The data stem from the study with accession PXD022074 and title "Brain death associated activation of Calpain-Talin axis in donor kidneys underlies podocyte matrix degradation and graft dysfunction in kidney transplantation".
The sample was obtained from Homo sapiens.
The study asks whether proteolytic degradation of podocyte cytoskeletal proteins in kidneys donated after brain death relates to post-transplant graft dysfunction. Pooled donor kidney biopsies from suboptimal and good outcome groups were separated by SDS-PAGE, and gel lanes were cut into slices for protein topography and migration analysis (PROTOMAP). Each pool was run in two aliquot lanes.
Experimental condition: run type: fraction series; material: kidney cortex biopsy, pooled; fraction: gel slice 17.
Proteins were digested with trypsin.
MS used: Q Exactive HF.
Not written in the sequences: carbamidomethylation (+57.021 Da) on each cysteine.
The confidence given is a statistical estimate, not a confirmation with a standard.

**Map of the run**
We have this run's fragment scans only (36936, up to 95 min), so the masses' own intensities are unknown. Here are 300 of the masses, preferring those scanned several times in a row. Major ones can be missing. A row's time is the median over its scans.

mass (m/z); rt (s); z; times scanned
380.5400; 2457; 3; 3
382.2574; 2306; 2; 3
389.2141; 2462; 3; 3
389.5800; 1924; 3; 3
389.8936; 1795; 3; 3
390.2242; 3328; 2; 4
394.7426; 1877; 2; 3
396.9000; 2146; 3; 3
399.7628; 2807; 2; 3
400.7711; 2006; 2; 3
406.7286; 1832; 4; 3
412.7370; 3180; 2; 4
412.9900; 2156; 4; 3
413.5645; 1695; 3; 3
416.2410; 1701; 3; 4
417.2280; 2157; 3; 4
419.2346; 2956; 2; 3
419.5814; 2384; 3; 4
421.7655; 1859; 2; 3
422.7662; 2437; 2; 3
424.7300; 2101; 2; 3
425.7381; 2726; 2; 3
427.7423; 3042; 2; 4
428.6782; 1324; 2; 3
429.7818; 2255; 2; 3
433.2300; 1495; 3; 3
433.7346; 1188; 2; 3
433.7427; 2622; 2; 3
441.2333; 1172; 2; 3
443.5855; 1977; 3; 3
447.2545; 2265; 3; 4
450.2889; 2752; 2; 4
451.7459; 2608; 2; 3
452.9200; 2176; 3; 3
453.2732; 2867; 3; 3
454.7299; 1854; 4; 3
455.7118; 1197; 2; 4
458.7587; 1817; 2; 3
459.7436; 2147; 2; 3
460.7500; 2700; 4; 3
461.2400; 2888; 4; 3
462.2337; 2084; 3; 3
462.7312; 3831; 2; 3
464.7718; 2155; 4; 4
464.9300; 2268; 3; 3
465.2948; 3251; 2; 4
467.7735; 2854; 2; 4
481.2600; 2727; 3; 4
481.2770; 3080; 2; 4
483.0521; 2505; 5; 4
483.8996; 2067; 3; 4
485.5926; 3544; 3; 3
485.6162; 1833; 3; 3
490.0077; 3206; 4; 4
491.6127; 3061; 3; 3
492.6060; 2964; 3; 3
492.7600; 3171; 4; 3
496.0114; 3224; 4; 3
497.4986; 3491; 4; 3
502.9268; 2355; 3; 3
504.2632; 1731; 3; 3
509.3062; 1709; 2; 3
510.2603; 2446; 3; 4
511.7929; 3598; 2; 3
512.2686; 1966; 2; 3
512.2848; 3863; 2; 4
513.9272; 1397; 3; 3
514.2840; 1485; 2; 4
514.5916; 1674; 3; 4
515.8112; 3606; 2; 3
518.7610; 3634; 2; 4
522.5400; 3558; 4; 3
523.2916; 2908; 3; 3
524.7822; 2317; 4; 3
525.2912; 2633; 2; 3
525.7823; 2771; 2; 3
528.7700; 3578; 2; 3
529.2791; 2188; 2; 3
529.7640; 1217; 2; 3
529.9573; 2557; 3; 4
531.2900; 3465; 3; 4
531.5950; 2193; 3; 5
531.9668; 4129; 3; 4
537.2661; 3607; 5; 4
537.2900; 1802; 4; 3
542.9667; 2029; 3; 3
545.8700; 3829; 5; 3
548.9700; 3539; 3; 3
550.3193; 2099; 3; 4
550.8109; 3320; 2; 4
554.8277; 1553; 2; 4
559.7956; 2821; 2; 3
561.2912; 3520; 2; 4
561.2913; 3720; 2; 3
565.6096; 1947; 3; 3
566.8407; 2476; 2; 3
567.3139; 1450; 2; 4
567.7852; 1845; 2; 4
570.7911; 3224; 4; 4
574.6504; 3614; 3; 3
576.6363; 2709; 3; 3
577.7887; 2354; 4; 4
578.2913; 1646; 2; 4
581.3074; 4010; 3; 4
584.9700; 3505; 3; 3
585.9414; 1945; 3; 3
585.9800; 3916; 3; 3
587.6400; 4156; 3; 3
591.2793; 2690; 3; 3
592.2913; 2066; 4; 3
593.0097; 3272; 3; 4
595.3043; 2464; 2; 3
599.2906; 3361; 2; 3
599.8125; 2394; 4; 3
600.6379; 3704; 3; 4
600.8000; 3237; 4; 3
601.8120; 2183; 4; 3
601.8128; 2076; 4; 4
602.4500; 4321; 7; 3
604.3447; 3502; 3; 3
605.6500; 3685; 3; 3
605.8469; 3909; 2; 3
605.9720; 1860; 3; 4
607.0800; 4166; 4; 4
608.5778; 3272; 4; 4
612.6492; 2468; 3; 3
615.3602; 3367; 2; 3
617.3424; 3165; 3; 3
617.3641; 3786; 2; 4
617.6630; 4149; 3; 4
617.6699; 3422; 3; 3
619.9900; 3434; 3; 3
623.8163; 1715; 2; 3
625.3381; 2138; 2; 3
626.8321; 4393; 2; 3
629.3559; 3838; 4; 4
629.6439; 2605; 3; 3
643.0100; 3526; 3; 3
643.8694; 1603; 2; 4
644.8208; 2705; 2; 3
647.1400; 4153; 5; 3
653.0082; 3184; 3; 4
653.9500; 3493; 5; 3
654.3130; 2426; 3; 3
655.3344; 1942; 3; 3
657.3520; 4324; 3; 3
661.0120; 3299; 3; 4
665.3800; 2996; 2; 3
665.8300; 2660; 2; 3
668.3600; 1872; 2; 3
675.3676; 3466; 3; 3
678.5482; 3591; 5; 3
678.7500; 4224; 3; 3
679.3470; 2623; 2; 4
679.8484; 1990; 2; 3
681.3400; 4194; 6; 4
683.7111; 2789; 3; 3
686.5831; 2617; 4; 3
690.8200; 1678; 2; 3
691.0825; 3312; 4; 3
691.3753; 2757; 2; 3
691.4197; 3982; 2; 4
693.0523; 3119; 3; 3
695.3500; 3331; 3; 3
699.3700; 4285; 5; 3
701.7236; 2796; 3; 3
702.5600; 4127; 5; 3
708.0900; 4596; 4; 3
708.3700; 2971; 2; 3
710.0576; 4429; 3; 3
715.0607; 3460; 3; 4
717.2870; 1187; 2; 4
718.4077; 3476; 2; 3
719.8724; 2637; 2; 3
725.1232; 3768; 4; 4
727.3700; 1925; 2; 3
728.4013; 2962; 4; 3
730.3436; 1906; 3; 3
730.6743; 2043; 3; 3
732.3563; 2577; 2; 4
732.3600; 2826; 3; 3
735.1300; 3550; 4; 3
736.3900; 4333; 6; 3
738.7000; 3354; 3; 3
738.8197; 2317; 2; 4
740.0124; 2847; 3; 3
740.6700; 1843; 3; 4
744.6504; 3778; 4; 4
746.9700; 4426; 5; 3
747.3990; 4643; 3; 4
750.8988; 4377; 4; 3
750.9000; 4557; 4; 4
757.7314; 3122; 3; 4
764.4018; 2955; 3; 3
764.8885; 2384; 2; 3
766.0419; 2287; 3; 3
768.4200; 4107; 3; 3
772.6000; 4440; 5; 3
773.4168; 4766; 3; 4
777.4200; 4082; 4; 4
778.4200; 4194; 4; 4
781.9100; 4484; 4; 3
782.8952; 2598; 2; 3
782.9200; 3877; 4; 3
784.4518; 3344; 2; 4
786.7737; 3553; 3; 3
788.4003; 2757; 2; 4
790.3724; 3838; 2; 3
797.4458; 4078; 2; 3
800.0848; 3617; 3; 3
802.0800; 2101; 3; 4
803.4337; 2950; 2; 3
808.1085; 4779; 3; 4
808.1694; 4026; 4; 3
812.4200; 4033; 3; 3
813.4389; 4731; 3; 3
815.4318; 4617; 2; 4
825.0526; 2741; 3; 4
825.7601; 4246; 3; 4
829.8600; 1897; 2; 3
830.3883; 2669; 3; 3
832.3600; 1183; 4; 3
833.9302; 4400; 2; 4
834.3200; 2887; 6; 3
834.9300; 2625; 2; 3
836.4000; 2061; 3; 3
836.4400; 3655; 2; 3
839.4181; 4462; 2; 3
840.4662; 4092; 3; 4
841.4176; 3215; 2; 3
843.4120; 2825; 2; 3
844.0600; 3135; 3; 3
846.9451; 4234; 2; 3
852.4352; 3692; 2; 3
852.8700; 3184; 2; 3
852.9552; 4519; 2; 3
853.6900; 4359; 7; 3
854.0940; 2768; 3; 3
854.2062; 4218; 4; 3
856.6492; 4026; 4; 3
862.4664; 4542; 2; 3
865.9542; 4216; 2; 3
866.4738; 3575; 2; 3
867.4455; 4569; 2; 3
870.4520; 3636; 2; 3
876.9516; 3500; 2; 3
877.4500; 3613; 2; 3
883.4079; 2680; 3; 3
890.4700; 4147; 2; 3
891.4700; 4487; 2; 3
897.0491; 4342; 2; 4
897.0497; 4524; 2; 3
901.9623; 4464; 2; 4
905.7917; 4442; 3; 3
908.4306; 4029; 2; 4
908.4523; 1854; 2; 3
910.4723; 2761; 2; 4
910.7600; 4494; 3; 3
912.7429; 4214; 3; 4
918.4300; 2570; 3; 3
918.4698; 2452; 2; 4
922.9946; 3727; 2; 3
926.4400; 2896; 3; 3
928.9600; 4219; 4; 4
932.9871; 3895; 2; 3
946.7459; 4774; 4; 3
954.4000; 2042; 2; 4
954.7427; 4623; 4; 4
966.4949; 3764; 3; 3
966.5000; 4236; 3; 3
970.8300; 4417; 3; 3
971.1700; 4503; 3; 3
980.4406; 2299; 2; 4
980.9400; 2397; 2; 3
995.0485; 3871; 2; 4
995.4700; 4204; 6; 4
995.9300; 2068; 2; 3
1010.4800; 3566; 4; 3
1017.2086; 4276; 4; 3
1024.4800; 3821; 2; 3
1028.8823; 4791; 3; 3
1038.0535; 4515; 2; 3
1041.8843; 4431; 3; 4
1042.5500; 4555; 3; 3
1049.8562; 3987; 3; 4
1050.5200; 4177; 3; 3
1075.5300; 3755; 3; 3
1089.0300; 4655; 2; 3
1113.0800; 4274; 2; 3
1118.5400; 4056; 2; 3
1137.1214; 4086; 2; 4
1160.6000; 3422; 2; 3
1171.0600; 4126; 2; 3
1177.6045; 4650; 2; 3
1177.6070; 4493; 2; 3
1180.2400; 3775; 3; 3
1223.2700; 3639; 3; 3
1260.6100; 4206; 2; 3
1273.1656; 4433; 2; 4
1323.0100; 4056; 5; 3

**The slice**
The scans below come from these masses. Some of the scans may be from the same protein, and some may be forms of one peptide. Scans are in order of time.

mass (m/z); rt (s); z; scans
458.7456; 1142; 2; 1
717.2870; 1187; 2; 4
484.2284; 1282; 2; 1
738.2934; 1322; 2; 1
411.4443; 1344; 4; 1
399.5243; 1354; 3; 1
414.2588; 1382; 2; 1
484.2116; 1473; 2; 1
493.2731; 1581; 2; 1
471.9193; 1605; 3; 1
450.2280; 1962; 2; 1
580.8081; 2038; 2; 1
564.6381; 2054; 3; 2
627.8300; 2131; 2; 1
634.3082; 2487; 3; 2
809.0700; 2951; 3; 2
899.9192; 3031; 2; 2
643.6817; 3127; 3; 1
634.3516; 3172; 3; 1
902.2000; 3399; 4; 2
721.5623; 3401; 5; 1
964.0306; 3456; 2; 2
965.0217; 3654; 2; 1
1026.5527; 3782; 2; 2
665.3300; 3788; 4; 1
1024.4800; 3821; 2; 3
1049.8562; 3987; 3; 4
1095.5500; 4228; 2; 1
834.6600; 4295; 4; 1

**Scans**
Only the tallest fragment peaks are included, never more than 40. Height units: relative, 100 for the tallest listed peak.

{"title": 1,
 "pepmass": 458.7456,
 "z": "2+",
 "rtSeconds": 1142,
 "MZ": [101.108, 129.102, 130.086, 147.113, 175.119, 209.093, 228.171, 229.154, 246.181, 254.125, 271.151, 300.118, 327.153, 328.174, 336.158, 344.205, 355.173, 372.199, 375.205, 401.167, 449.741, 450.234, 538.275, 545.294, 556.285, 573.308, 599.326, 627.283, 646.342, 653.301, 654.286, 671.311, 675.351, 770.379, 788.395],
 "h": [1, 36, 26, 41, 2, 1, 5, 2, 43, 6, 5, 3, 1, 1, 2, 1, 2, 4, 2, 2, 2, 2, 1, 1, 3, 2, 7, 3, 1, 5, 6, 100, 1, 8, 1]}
Interpreted peaks: 147.113: y1+ | 246.181: y2+ | 545.294: y5+ | 646.342: y6+ | 271.151: b2+ | 372.199: b3+ | 556.285: b5+ | 671.311: b6+ | 336.158: b6++ | 770.379: b7+ | 129.102: y1-H2O+ | 130.086: y1-NH3+ | 228.171: y2-H2O+ | 229.154: y2-NH3+ | 254.125: b2-NH3+ | 355.173: b3-NH3+ | 538.275: b5-H2O+ | 653.301: b6-H2O+ | 654.286: b6-NH3+ | 327.153: b6-H2O++ | 344.205: a3+ | 449.741: precursor-H2O++ | 450.234: precursor-NH3++ | 300.118: int(PSD) | 401.167: int(TPSD) | 101.108: imm(K)
Hits: {"NRTPSDVK": "firm, 99%"}

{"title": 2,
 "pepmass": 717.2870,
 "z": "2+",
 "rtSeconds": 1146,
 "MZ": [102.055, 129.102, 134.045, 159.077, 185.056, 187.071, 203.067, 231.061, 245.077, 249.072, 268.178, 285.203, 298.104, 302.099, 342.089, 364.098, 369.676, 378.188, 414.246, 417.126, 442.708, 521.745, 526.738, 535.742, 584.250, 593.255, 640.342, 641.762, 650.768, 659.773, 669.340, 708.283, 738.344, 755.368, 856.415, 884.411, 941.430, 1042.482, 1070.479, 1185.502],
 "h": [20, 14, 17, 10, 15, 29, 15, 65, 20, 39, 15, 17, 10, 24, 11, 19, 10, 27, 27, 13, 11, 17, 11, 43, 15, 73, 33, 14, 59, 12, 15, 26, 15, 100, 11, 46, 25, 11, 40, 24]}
Interpreted peaks: 134.045: y1+ | 249.072: y2+ | 364.098: y3+ | 285.203: b2+ | 414.246: b3+ | 640.342: b5+ | 755.368: b6+ | 378.188: b6++ | 884.411: b7+ | 442.708: b7++ | 941.430: b8+ | 1070.479: b9+ | 535.742: b9++ | 1185.502: b10+ | 593.255: b10++ | 650.768: b11++ | 231.061: y2-H2O+ | 268.178: b2-NH3+ | 738.344: b6-NH3+ | 369.676: b6-NH3++ | 526.738: b9-H2O++ | 584.250: b10-H2O++ | 641.762: b11-H2O++ | 856.415: a7+ | 1042.482: a9+ | 708.283: precursor-H2O++ | 159.077: int(EG-CO) | 187.071: int(EG) | 245.077: int(ED) | 302.099: int(DEG) | 417.126: int(GEDD) | 102.055: imm(E)
Hits: {"KREPEDEGEDDD": "firm, 99%"}

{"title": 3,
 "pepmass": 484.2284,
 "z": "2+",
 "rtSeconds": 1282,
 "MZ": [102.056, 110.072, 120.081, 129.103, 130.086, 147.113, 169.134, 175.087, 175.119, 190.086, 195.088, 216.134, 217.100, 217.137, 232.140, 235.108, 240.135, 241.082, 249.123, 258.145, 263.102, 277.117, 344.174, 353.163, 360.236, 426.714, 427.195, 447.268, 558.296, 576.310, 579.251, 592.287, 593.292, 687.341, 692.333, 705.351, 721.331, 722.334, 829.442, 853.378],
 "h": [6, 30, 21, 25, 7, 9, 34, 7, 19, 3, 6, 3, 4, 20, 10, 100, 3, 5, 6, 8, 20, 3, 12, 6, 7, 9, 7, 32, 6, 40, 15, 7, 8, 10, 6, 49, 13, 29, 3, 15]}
Interpreted peaks: 175.119: y1+ | 232.140: y2+ | 360.236: y3+ | 447.268: y4+ | 576.310: y5+ | 705.351: y6+ | 426.714: y7++ | 263.102: b2+ | 558.296: y5-H2O+ | 687.341: y6-H2O+ | 344.174: y6-H2O++ | 235.108: a2+ | 216.134: int(SK) | 249.123: int(FE-CO) | 277.117: int(FE) | 102.056: imm(E) | 120.081: imm(F)
Hits: {"DFEESKGR": "firm, 99%"}

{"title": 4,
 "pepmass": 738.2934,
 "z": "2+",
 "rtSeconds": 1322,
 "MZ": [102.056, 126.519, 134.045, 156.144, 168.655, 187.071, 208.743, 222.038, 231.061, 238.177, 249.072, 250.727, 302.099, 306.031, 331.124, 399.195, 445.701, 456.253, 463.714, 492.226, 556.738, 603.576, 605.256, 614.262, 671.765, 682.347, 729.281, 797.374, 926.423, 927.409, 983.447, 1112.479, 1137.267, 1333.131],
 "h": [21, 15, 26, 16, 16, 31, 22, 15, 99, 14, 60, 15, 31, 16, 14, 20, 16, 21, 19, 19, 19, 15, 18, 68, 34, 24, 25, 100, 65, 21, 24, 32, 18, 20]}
Compared with scan 2, the neutral mass is about 42.01 Da heavier. Shared peaks include scan 2's y1+ and y2+. Moved by the same mass, divided by the ion's charge: that scan's b3+ to 456.253, b5+ to 682.347, b6+ to 797.374, b6++ to 399.195, b7+ to 926.423.
Interpreted peaks: 134.045: y1+ | 249.072: y2+ | 456.253: b3+ | 682.347: b5+ | 797.374: b6+ | 399.195: b6++ | 926.423: b7+ | 463.714: b7++ | 983.447: b8+ | 492.226: b8++ | 1112.479: b9+ | 556.738: b9++ | 614.262: b10++ | 671.765: b11++ | 231.061: y2-H2O+ | 605.256: b10-H2O++ | 729.281: precursor-H2O++ | 187.071: int(EG) | 302.099: int(DEG) | 102.056: imm(E)
Hits: {"[Acetyl]-KREPEDEGEDDD": "good, 85%"}

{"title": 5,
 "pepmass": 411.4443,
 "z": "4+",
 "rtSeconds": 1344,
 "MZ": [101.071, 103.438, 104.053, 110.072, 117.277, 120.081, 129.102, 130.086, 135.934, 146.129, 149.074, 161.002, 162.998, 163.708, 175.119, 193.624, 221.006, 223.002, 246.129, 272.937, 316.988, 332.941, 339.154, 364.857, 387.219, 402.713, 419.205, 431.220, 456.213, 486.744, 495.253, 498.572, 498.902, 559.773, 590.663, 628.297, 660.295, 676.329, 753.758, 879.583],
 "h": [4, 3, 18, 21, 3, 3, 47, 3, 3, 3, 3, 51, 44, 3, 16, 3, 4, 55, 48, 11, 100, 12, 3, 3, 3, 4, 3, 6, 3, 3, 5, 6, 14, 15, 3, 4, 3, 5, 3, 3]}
Interpreted peaks: 175.119: y1+ | 246.129: y3++ | 431.220: y7++ | 495.253: y8++ | 559.773: y9++ | 628.297: y10++ | 419.205: y10+++ | 660.295: y5-NH3+ | 486.744: y8-NH3++ | 101.071: imm(Q) | 104.053: imm(M) | 110.072: imm(H)
Hits: {"MQQHEQALADCRR": "firm, 99%"}

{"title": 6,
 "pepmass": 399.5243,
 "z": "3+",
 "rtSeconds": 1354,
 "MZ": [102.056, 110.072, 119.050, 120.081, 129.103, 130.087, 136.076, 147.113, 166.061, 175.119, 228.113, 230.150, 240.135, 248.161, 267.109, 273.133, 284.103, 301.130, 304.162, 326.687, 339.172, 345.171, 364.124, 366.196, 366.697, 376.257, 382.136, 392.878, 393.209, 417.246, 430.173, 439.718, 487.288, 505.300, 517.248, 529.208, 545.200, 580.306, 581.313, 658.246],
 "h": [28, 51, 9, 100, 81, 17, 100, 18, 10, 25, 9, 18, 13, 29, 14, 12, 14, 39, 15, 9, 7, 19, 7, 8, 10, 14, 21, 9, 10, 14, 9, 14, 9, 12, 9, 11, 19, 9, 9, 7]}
Interpreted peaks: 147.113: y1+ | 248.161: y2+ | 376.257: y3+ | 505.300: y4+ | 326.687: y5++ | 517.248: y8++ | 345.171: y8+++ | 301.130: b2+ | 430.173: b3+ | 545.200: b4+ | 129.103: y1-H2O+ | 130.087: y1-NH3+ | 230.150: y2-H2O+ | 487.288: y4-H2O+ | 439.718: y7-H2O++ | 273.133: a2+ | 267.109: int(HE) | 364.124: int(HED-H2O) | 382.136: int(HED) | 529.208: int(HEDF) | 102.056: imm(E) | 110.072: imm(H) | 120.081: imm(F) | 136.076: imm(Y)
Hits: {"YHEDFEKTK": "firm, 99%"}

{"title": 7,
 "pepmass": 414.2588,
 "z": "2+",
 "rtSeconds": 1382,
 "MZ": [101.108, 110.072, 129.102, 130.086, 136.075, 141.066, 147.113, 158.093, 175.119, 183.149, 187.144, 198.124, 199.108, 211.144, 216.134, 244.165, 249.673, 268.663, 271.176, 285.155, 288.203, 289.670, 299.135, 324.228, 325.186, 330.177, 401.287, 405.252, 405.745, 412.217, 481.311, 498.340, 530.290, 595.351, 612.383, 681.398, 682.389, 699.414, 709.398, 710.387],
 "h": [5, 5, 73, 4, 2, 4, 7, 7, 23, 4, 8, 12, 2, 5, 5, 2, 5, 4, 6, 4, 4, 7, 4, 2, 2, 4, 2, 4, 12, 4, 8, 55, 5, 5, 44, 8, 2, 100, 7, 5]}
Interpreted peaks: 175.119: y1+ | 288.203: y2+ | 401.287: y3+ | 498.340: y4+ | 249.673: y4++ | 612.383: y5+ | 699.414: y6+ | 216.134: b2+ | 330.177: b3+ | 158.093: y1-NH3+ | 271.176: y2-NH3+ | 481.311: y4-NH3+ | 595.351: y5-NH3+ | 681.398: y6-H2O+ | 682.389: y6-NH3+ | 198.124: b2-H2O+ | 199.108: b2-NH3+ | 101.108: a1+ | 405.252: precursor-H2O++ | 405.745: precursor-NH3++ | 183.149: int(PI-CO) | 211.144: int(PI) | 299.135: int(SNP) | 324.228: int(PII) | 325.186: int(NPI) | 412.217: int(SNPI)
Hits: {"KSNPIIR": "firm, 99%"}

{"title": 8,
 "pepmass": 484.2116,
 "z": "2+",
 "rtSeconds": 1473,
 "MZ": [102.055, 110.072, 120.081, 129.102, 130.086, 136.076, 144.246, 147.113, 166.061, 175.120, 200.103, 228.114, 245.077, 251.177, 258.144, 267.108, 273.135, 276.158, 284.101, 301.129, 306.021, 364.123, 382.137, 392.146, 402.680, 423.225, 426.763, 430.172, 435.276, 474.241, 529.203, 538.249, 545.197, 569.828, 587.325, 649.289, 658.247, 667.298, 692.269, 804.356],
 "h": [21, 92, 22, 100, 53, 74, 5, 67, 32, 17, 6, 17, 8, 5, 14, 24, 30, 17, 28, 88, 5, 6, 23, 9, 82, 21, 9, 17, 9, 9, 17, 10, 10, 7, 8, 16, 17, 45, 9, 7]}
Relative to scan 6, the neutral mass is about 229.14 Da lighter. Recurring here: that scan's b2+, b3+, b4+ and y1+. Moved by the same mass, divided by the ion's charge: that scan's y4+ to 276.158 (y2+ here), y8++ to 402.680 (y6++ here).
Interpreted peaks: 147.113: y1+ | 276.158: y2+ | 423.225: y3+ | 538.249: y4+ | 667.298: y5+ | 804.356: y6+ | 402.680: y6++ | 301.129: b2+ | 430.172: b3+ | 545.197: b4+ | 692.269: b5+ | 129.102: y1-H2O+ | 130.086: y1-NH3+ | 258.144: y2-H2O+ | 649.289: y5-H2O+ | 273.135: a2+ | 245.077: int(ED) | 267.108: int(HE) | 364.123: int(HED-H2O) | 382.137: int(HED) | 392.146: int(EDF) | 529.203: int(HEDF) | 102.055: imm(E) | 110.072: imm(H) | 120.081: imm(F) | 136.076: imm(Y)
Hits: {"YHEDFEK": "firm, 99%"}

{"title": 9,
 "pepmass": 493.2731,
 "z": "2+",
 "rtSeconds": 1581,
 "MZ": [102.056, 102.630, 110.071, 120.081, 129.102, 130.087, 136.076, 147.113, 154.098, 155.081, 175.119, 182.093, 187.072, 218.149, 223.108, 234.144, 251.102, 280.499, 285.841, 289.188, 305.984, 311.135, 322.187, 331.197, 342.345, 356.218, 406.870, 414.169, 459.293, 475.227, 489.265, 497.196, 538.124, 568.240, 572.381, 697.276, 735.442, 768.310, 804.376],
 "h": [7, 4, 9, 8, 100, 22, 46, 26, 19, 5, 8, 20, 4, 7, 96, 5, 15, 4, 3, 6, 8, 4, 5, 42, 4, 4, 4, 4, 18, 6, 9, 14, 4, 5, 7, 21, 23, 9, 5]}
Interpreted peaks: 147.113: y1+ | 234.144: y2+ | 331.197: y3+ | 459.293: y4+ | 572.381: y5+ | 735.442: y6+ | 251.102: b2+ | 414.169: b3+ | 129.102: y1-H2O+ | 130.087: y1-NH3+ | 223.108: a2+ | 136.076: imm(Y)
Hits: {"SYYLKPSK": "firm, 99%"}

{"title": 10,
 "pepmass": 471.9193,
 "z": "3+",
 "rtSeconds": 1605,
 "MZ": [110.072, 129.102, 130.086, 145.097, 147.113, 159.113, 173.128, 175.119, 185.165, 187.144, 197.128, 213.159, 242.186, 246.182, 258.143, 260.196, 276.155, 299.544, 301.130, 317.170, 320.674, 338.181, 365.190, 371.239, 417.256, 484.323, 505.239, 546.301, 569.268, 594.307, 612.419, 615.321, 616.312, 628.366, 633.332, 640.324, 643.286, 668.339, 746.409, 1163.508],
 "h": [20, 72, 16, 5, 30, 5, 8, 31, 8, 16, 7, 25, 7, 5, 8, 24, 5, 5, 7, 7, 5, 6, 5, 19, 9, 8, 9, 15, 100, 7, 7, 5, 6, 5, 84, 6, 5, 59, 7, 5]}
Interpreted peaks: 147.113: y1+ | 417.256: y4+ | 546.301: y5+ | 633.332: y6+ | 317.170: y6++ | 746.409: y7+ | 569.268: b5+ | 668.339: b6+ | 129.102: y1-H2O+ | 130.086: y1-NH3+ | 615.321: y6-H2O+ | 616.312: y6-NH3+ | 185.165: int(VI-CO) | 213.159: int(VI)
Hits: {"ARPEDVISEGRGK": "firm, 99%"}

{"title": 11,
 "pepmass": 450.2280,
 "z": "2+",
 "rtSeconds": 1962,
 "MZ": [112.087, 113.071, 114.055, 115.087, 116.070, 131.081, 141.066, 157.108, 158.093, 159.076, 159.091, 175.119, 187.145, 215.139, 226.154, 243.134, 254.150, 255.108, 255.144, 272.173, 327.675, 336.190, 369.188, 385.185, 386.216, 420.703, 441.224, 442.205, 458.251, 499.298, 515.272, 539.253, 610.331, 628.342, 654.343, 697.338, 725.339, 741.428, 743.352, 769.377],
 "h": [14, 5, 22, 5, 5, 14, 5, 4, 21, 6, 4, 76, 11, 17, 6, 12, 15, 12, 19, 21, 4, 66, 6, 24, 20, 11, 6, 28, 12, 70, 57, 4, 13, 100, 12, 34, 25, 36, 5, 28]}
Interpreted peaks: 175.119: y1+ | 458.251: y3+ | 515.272: y4+ | 336.190: y5++ | 114.055: b1+ | 385.185: b3+ | 442.205: b4+ | 539.253: b5+ | 725.339: b6+ | 157.108: y1-H2O+ | 158.093: y1-NH3+ | 654.343: y5-NH3+ | 327.675: y5-NH3++ | 769.377: y6-NH3+ | 697.338: a6+ | 441.224: precursor-H2O++ | 112.087: imm(R-NH3) | 159.091: imm(W)
Hits: {"[Acetyl]-ADRGPWR": "firm, 99%"}
Apparently also in the isolation window: GTIEINPR (2+), giving 159.076: b2+ | 272.173: y2+ | 386.216: y3+ | 499.298: y4+ | 628.342: y5+ | 741.428: y6+

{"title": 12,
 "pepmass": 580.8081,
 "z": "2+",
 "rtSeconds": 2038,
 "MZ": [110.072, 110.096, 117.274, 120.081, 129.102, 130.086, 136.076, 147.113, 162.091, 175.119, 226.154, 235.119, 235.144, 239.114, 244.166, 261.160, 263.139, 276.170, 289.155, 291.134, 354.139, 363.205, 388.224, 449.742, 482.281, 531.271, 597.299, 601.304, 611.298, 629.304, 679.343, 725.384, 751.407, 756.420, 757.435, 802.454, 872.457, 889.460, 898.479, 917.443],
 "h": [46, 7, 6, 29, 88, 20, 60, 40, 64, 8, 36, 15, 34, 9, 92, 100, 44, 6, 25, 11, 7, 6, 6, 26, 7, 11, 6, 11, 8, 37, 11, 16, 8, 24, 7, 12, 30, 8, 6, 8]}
Interpreted peaks: nothing assigned
Hits: unassigned

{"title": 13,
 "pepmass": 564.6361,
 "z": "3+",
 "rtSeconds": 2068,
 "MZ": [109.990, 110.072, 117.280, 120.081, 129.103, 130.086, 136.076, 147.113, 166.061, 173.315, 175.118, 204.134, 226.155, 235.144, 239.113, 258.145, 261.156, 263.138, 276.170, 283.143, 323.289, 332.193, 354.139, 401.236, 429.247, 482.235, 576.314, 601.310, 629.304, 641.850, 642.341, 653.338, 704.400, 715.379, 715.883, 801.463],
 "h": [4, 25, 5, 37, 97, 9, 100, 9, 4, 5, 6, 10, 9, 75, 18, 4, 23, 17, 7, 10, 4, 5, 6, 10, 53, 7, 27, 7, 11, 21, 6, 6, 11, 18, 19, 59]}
Interpreted peaks: 147.113: y1+ | 204.134: y2+ | 261.156: y3+ | 332.193: y4+ | 429.247: y5+ | 576.314: y6+ | 704.400: y7+ | 801.463: y8+ | 401.236: y8++ | 641.850: y12++ | 715.379: y13++ | 263.138: b2+ | 653.338: b5+ | 129.103: y1-H2O+ | 130.086: y1-NH3+ | 235.144: a2+ | 226.155: int(PK) | 239.113: int(TH) | 276.170: int(FK) | 354.139: int(DTH) | 482.235: int(KDTH) | 110.072: imm(H) | 120.081: imm(F) | 136.076: imm(Y) | 715.883: y13++ isotope
Hits: {"VYFKDTHPKFPAGGK": "firm, 99%"}

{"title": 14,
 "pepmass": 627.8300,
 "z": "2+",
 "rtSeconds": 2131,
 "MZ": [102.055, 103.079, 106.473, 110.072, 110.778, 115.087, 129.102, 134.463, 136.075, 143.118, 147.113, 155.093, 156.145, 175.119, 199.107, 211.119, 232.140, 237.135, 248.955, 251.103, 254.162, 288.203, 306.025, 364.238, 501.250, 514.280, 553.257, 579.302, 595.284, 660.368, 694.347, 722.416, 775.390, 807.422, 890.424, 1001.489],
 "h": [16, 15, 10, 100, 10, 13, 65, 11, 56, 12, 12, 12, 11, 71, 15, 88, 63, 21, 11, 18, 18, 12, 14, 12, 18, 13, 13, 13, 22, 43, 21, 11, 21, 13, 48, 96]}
Interpreted peaks: 175.119: y1+ | 232.140: y2+ | 660.368: y6+ | 775.390: y7+ | 1001.489: y9+ | 501.250: y9++ | 579.302: y10++ | 254.162: b2+ | 595.284: b5+ | 694.347: b6+ | 807.422: b7+ | 237.135: b2-NH3+ | 102.055: imm(E)
Hits: {"[Delta:H(2)C(2)]-ARPEDVISEGR": "good, 85%"}

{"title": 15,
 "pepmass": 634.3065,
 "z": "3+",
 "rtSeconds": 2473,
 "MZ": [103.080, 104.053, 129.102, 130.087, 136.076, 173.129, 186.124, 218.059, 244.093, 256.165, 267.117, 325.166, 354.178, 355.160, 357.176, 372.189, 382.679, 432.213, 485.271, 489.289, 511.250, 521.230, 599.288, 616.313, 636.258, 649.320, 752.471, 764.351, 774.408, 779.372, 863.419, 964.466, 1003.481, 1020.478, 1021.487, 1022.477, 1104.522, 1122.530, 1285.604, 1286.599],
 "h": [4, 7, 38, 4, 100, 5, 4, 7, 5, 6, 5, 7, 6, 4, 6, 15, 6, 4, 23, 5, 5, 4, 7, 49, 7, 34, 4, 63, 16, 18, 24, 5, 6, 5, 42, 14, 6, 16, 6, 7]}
Interpreted peaks: 489.289: y3+ | 649.320: y4+ | 325.166: y4++ | 764.351: y5+ | 382.679: y5++ | 863.419: y6+ | 432.213: y6++ | 964.466: y7+ | 1021.487: y8+ | 511.250: y8++ | 1122.530: y9+ | 1285.604: y10+ | 186.124: b2+ | 372.189: b4+ | 485.271: b5+ | 616.313: b6+ | 779.372: b7+ | 129.102: y1-H2O+ | 130.087: y1-NH3+ | 1003.481: y8-H2O+ | 1104.522: y9-H2O+ | 354.178: b4-H2O+ | 355.160: b4-NH3+ | 599.288: b6-NH3+ | 1020.478: b10-H2O+ | 244.093: int(GAD) | 357.176: int(GADI) | 104.053: imm(M) | 136.076: imm(Y) | 1286.599: y10+ isotope
Hits: {"KGADIMYTGTVDCWRK": "firm, 99%"}

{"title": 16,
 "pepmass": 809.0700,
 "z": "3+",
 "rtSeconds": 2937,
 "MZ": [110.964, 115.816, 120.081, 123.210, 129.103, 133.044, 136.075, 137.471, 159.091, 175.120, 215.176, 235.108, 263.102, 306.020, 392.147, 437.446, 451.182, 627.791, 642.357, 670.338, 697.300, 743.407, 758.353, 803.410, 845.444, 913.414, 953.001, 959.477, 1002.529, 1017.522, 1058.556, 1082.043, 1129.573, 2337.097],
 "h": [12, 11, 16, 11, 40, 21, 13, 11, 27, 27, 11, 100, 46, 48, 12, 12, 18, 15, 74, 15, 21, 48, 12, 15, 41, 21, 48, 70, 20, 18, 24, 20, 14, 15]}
Interpreted peaks: 175.120: y1+ | 642.357: y5+ | 743.407: y6+ | 959.477: y8+ | 1058.556: y9+ | 845.444: y15++ | 953.001: y17++ | 1017.522: y18++ | 1082.043: y19++ | 263.102: b2+ | 392.147: b3+ | 627.791: b11++ | 235.108: a2+ | 803.410: precursor-NH3+++ | 120.081: imm(F)
Hits: {"DFEESKGR[Methyl]GFSIVTDTPELQR": "fair, 80%"}

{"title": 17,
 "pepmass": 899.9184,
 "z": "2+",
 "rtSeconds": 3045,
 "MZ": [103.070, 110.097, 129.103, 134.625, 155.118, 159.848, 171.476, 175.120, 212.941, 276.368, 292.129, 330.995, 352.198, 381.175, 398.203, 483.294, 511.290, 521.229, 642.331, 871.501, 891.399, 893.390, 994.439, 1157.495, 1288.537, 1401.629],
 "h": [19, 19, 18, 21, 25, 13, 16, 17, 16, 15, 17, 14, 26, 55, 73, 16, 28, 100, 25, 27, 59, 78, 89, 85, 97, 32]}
Interpreted peaks: 175.120: y1+ | 521.229: y3+ | 893.390: y7+ | 994.439: y8+ | 1157.495: y9+ | 1288.537: y10+ | 1401.629: y11+ | 155.118: b1+ | 398.203: b4+ | 511.290: b5+ | 642.331: b6+ | 381.175: b4-NH3+ | 483.294: a5+ | 891.399: precursor-NH3++
Hits: {"[Delta:H(2)C(2)]-KGADIMYTGTVDCWR": "good, 85%"}

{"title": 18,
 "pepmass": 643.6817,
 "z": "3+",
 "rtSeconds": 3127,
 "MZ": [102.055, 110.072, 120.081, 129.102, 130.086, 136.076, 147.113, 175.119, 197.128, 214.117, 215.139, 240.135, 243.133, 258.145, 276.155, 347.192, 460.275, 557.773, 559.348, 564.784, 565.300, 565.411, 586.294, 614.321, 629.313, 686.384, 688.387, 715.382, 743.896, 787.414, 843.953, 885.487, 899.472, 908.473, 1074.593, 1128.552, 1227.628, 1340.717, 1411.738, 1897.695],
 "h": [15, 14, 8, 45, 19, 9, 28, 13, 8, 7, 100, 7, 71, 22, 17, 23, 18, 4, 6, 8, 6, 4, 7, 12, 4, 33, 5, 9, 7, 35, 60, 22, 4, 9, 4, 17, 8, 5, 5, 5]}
Interpreted peaks: 147.113: y1+ | 276.155: y2+ | 347.192: y3+ | 460.275: y4+ | 559.348: y5+ | 688.387: y6+ | 686.384: y13++ | 743.896: y14++ | 787.414: y15++ | 843.953: y16++ | 908.473: y17++ | 243.133: b2+ | 1128.552: b11+ | 564.784: b11++ | 129.102: y1-H2O+ | 130.086: y1-NH3+ | 258.145: y2-H2O+ | 899.472: y17-H2O++ | 215.139: a2+ | 102.055: imm(E)
Hits: {"LELSDNRVSGGLEVLAEK": "firm, 99%"}

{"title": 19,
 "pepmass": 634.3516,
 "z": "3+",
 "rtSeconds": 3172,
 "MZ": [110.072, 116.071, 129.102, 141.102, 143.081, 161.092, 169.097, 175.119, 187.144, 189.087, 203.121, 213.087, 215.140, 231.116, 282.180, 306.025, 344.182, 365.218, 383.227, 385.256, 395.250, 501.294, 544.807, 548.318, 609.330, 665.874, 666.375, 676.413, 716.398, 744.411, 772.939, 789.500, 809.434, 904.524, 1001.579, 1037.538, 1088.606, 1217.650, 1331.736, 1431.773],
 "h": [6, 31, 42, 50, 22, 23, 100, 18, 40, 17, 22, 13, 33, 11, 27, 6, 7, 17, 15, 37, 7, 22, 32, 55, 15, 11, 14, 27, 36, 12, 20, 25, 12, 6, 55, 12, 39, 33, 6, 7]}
Interpreted peaks: 175.119: y1+ | 385.256: y3+ | 548.318: y4+ | 676.413: y5+ | 789.500: y6+ | 395.250: y6++ | 904.524: y7+ | 1001.579: y8+ | 501.294: y8++ | 1088.606: y9+ | 544.807: y9++ | 1217.650: y10+ | 609.330: y10++ | 665.874: y11++ | 1431.773: y12+ | 716.398: y12++ | 772.939: y13++ | 189.087: b2+ | 666.375: b7-H2O+ | 161.092: a2+ | 141.102: int(PA-CO) | 169.097: int(PA) | 187.144: int(IT-CO) | 213.087: int(PD) | 215.140: int(IT) | 282.180: int(PAI) | 344.182: int(TLE) | 383.227: int(TPAI)
Hits: {"STPAITLESPDIKYPLR": "firm, 99%"}

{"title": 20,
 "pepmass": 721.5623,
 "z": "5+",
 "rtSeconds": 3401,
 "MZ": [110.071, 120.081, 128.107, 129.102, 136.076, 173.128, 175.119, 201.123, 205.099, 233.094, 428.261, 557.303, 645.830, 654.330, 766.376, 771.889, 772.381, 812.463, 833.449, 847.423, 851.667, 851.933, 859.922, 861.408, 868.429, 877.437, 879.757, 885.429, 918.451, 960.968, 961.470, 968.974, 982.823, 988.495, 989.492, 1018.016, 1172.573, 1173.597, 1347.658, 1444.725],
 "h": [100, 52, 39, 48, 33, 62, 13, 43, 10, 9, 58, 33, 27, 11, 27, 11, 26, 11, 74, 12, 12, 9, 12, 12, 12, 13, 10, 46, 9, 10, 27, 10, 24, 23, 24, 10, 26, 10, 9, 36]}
Interpreted peaks: 175.119: y1+ | 428.261: y4+ | 557.303: y5+ | 833.449: y7+ | 645.830: y11++ | 1347.658: y12+ | 1444.725: y13+ | 766.376: y14++ | 988.495: y28+++ | 201.123: b2+ | 989.492: y19-NH3++ | 173.128: a2+ | 205.099: int(GF) | 233.094: int(TM) | 110.071: imm(H) | 120.081: imm(F) | 136.076: imm(Y)
Hits: {"VTMATHPDGFRLEGPLAAAHSPGPCTVLYEGPVR": "good, 90%"}

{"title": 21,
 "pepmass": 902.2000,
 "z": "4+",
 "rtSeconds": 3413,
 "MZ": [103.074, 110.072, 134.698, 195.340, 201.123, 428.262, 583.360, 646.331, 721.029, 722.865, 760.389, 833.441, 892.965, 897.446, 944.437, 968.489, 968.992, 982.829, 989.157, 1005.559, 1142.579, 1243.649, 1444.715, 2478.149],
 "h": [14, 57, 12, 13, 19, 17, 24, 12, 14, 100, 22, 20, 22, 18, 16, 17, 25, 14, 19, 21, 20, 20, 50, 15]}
Interpreted peaks: 428.262: y4+ | 833.441: y7+ | 1444.715: y13+ | 722.865: y13++ | 201.123: b2+ | 897.446: b17++ | 968.489: b19++ | 110.072: imm(H) | 968.992: b19++ isotope
Hits: {"VTMATHPDGFRLEGPLAAAHSPGPCTVLYEGPVR selected as M+2": "tentative, 60%"}

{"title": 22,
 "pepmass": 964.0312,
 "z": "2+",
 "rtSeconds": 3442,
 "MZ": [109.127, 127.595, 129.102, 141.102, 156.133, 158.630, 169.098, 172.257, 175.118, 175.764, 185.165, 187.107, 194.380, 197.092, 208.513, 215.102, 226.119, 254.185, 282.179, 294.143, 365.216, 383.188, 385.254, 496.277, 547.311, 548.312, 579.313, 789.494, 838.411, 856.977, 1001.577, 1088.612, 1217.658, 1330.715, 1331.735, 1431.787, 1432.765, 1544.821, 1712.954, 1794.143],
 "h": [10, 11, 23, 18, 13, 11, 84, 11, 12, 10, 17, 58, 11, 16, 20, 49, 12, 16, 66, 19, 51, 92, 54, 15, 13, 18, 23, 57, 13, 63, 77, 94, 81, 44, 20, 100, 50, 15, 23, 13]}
Relative to scan 19, the neutral mass is about 26.01 Da heavier. Recurring here: scan 19's y1+, y3+, y4+, y6+, y8+, y9+, y10+ and y12+. Shifted by that mass: that scan's b2+ to 215.102.
Interpreted peaks: 175.118: y1+ | 385.254: y3+ | 548.312: y4+ | 789.494: y6+ | 1001.577: y8+ | 1088.612: y9+ | 1217.658: y10+ | 1330.715: y11+ | 1431.787: y12+ | 1712.954: y15+ | 856.977: y15++ | 215.102: b2+ | 383.188: b4+ | 496.277: b5+ | 197.092: b2-H2O+ | 294.143: b3-H2O+ | 579.313: b6-H2O+ | 187.107: a2+ | 141.102: int(PA-CO) | 169.098: int(PA) | 282.179: int(PAI)
Hits: {"[Delta:H(2)C(2)]-STPAITLESPDIKYPLR": "good, 85%"}

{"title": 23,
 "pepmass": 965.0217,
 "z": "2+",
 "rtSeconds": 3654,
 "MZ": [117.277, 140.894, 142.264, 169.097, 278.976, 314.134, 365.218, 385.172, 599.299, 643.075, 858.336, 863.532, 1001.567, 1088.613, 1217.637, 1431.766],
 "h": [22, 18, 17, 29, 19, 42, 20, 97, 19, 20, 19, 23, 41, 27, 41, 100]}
Interpreted peaks: 1001.567: y8+ | 1088.613: y9+ | 1217.637: y10+ | 1431.766: y12+ | 314.134: b3+ | 385.172: b4+ | 599.299: b6+ | 169.097: int(PA)
Hits: {"[Formyl]-STPAITLESPDIKYPLR": "speculative, 25%", "S[Formyl]TPAITLESPDIKYPLR": "speculative, 10%", "ST[Formyl]PAITLESPDIKYPLR": "speculative, 5%"}

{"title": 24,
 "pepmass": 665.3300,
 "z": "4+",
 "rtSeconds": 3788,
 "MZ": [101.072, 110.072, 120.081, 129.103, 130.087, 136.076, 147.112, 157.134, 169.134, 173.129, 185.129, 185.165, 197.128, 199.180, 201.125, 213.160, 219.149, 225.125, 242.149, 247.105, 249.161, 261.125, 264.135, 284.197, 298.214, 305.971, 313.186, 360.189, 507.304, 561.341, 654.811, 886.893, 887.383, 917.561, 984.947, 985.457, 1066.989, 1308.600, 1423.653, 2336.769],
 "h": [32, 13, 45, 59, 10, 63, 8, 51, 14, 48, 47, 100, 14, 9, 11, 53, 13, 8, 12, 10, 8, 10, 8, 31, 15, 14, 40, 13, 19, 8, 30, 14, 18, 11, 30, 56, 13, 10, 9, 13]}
Interpreted peaks: 147.112: y1+ | 507.304: y4+ | 1308.600: y10+ | 654.811: y10++ | 1423.653: y11+ | 886.893: y13++ | 984.947: y15++ | 213.160: b2+ | 284.197: b3+ | 129.103: y1-H2O+ | 130.087: y1-NH3+ | 1066.989: b17-NH3++ | 185.165: a2+ | 157.134: int(IA-CO) | 169.134: int(PV-CO) | 185.129: int(IA) | 197.128: int(PV) | 242.149: int(LQ) | 261.125: int(YP) | 298.214: int(IAL) | 313.186: int(ALQ) | 360.189: int(YPV) | 101.072: imm(Q) | 110.072: imm(H) | 120.081: imm(F) | 136.076: imm(Y) | 985.457: y15++ isotope
Hits: {"VIALQYPVYWDHLEFCDGFRK selected as M+2": "fair, 75%", "VIALQ[Deamidated]YPVYWDHLEFCDGFRK selected as M+1": "speculative, 10%"}

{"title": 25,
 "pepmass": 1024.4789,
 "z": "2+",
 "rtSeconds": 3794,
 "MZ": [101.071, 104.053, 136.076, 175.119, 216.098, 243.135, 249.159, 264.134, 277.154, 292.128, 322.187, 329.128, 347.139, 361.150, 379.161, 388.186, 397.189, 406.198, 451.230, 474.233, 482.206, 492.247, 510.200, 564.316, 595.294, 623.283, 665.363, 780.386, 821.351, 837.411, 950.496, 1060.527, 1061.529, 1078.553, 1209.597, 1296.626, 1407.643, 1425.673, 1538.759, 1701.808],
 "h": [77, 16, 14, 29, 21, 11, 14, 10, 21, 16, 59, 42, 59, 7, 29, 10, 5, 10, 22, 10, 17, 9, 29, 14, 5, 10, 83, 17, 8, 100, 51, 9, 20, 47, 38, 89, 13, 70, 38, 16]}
Interpreted peaks: 175.119: y1+ | 322.187: y2+ | 451.230: y3+ | 564.316: y4+ | 665.363: y5+ | 780.386: y6+ | 837.411: y7+ | 950.496: y8+ | 1078.553: y9+ | 1209.597: y10+ | 1296.626: y11+ | 1425.673: y12+ | 1538.759: y13+ | 1701.808: y14+ | 347.139: b3+ | 510.200: b4+ | 623.283: b5+ | 1061.529: y9-NH3+ | 329.128: b3-H2O+ | 821.351: b7-H2O+ | 482.206: a4+ | 595.294: a5+ | 216.098: int(SQ) | 243.135: int(LE) | 249.159: int(YL-CO) | 264.134: int(QY-CO) | 277.154: int(YL) | 292.128: int(QY) | 361.150: int(SQY-H2O) | 379.161: int(SQY) | 388.186: int(YLE-H2O) | 406.198: int(YLE) | 492.247: int(SQYL) | 101.071: imm(Q) | 104.053: imm(M) | 136.076: imm(Y)
Hits: {"MSQYLESMQIGDTIEFR": "firm, 99%"}

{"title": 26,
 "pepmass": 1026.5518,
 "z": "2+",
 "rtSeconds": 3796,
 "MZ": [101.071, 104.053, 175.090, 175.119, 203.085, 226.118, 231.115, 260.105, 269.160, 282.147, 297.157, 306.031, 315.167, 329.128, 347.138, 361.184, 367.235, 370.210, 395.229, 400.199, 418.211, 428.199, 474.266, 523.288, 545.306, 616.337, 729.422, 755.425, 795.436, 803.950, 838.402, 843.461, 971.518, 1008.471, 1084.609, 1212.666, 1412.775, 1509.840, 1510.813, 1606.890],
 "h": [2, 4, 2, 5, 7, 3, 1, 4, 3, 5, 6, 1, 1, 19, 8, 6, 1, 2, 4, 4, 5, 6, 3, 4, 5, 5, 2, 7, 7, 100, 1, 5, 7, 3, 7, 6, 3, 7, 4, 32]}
Interpreted peaks: 175.119: y1+ | 361.184: y3+ | 474.266: y4+ | 545.306: y5+ | 616.337: y6+ | 729.422: y7+ | 843.461: y8+ | 971.518: y9+ | 1084.609: y10+ | 1212.666: y11+ | 1412.775: y13+ | 1509.840: y14+ | 755.425: y14++ | 1606.890: y15+ | 803.950: y15++ | 203.085: b2+ | 260.105: b3+ | 347.138: b4+ | 795.436: y15-NH3++ | 329.128: b4-H2O+ | 428.199: b5-H2O+ | 175.090: a2+ | 315.167: int(AGSV) | 370.210: int(QLQ) | 395.229: int(PPSL) | 523.288: int(PPSLQ) | 101.071: imm(Q) | 104.053: imm(M)
Hits: {"MAGSVPPSLQLQNLAALGER": "firm, 99%"}

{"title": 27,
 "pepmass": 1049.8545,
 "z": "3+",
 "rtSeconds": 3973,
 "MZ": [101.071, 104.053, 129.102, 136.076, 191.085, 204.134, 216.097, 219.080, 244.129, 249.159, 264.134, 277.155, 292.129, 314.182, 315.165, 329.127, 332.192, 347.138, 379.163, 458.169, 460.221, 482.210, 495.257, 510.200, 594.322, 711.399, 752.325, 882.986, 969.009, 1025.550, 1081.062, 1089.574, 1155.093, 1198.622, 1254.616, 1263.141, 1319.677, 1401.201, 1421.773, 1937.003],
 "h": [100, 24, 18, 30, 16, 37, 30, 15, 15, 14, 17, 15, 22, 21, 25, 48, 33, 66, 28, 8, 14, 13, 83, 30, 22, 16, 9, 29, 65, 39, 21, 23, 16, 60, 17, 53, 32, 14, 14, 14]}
Compared with scan 25, this peptide measures about 1099.60 Da heavier. Recurring here: that scan's b3+ and b4+. Moved by the same mass: that scan's y2+ to 1421.773 (y13+ here), y7+ to 1937.003 (y18+ here).
Interpreted peaks: 204.134: y2+ | 332.192: y3+ | 495.257: y4+ | 594.322: y5+ | 1421.773: y13+ | 711.399: y13++ | 882.986: y16++ | 1937.003: y18+ | 969.009: y18++ | 1025.550: y19++ | 1089.574: y20++ | 1155.093: y21++ | 1198.622: y22++ | 1263.141: y23++ | 1319.677: y24++ | 1401.201: y25++ | 219.080: b2+ | 347.138: b3+ | 510.200: b4+ | 752.325: b6+ | 129.102: y1-H2O+ | 314.182: y3-H2O+ | 315.165: y3-NH3+ | 1081.062: y20-NH3++ | 1254.616: y23-NH3++ | 329.127: b3-H2O+ | 191.085: a2+ | 216.097: int(SQ) | 249.159: int(YL-CO) | 264.134: int(QY-CO) | 277.155: int(YL) | 292.129: int(QY) | 379.163: int(SQY) | 460.221: int(SMQI) | 101.071: imm(Q) | 104.053: imm(M) | 136.076: imm(Y)
Hits: {"MSQYLESMQIGDTIEFRGPSGLLVYQGK": "firm, 99%"}

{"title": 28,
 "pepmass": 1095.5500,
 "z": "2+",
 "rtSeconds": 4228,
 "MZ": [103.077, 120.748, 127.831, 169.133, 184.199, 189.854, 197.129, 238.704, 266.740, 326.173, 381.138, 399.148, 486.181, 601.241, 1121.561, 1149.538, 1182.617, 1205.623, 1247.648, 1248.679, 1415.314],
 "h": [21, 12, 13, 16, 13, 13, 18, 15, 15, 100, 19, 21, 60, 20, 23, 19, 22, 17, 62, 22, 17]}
Interpreted peaks: nothing assigned
Hits: unknown

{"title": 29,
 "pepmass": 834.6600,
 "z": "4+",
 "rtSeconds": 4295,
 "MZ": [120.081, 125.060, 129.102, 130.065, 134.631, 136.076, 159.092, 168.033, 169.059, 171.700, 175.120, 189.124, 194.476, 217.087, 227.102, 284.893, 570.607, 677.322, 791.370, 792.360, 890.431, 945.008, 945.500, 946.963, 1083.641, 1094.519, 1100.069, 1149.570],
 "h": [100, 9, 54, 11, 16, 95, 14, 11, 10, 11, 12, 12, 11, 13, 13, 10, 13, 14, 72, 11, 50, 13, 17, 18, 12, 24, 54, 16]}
Interpreted peaks: 175.120: y1+ | 677.322: y5+ | 791.370: y6+ | 890.431: y7+ | 1094.519: y9+ | 946.963: b15++ | 227.102: int(PE) | 120.081: imm(F) | 136.076: imm(Y) | 159.092: imm(W)
Hits: {"FKLWYTLDRAPEAWDYGQGFVNEEMIR selected as M+1": "good, 85%"}

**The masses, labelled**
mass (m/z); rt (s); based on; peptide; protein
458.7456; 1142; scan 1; NRTPSDVK; ANP32A (or a close relative)
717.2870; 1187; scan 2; KREPEDEGEDDD; ANP32A
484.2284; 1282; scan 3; DFEESKGR; NEBL
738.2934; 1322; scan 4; [Acetyl]-KREPEDEGEDDD; ANP32A
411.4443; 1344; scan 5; MQQHEQALADCRR; STUB1
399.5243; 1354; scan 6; YHEDFEKTK; NEBL (or a close relative)
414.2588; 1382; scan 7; KSNPIIR; CYB5R3
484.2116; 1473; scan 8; YHEDFEK; NEBL (or a close relative)
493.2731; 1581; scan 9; SYYLKPSK; NIPSNAP3A
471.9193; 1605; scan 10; ARPEDVISEGRGK; MPST
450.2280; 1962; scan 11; [Acetyl]-ADRGPWR; ASPDH
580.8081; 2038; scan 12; unknown; -
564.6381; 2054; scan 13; VYFKDTHPKFPAGGK; CYB5R3
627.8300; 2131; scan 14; [Delta:H(2)C(2)]-ARPEDVISEGR; MPST
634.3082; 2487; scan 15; KGADIMYTGTVDCWRK; SLC25A6 (or a close relative)
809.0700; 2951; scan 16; DFEESKGR[Methyl]GFSIVTDTPELQR (uncertain); NEBL, if the peptide is right
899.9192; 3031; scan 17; [Delta:H(2)C(2)]-KGADIMYTGTVDCWR; SLC25A6 (or a close relative)
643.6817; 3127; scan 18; LELSDNRVSGGLEVLAEK; ANP32A
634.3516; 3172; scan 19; STPAITLESPDIKYPLR; CYB5R3
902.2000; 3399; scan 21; VTMATHPDGFRLEGPLAAAHSPGPCTVLYEGPVR selected as M+2 (uncertain); ASPDH, if the peptide is right
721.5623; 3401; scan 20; VTMATHPDGFRLEGPLAAAHSPGPCTVLYEGPVR; ASPDH
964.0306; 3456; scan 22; [Delta:H(2)C(2)]-STPAITLESPDIKYPLR; CYB5R3
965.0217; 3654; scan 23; [Formyl]-STPAITLESPDIKYPLR (only a guess); CYB5R3, if the peptide is right
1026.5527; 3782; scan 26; MAGSVPPSLQLQNLAALGER; ASPDH
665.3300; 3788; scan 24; VIALQYPVYWDHLEFCDGFRK selected as M+2 (uncertain); SPG21
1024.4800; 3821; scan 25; MSQYLESMQIGDTIEFR; CYB5R3
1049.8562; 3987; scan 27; MSQYLESMQIGDTIEFRGPSGLLVYQGK; CYB5R3
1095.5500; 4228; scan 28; unknown; -
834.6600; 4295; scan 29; FKLWYTLDRAPEAWDYGQGFVNEEMIR selected as M+1; CYB5R3

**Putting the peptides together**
- Scans 1, 2, 4 and 18: 3 peptides of Acidic leucine-rich nuclear phosphoprotein 32 family member A (ANP32A, P39687). These scans cover residues 13-20, 69-86 and 238-249 of its 249 residues. 1 of the peptides could also come from a close relative.
- Scans 3, 6 and 8: 3 peptides of Isoform 2 of Nebulette (NEBL, O76041-2). These scans cover residues 89-96 and 122-130 of its 270 residues. 2 of the peptides could also come from a close relative. Scan 16 may belong here too.
- Scans 7, 13, 19, 22, 25, 27 and 29: 6 peptides of NADH-cytochrome b5 reductase 3 (CYB5R3, P00387). These scans cover residues 30-46, 112-154, 164-170 and 233-259 of its 301 residues. Scan 23 may belong here too.
- Scans 10 and 14: 2 peptides of 3-mercaptopyruvate sulfurtransferase (MPST, P25325). These scans cover residues 283-295 of its 297 residues.
- Scans 11, 20 and 26: 3 peptides of Aspartate dehydrogenase domain-containing protein (ASPDH, A6ND91). These scans cover residues 2-8, 47-66 and 148-181 of its 283 residues. Scan 21 may belong here too.
- Scans 15 and 17: 2 peptides of ADP/ATP translocase 3 (SLC25A6, P12236). These scans cover residues 245-260 of its 298 residues. Each could also come from a close relative.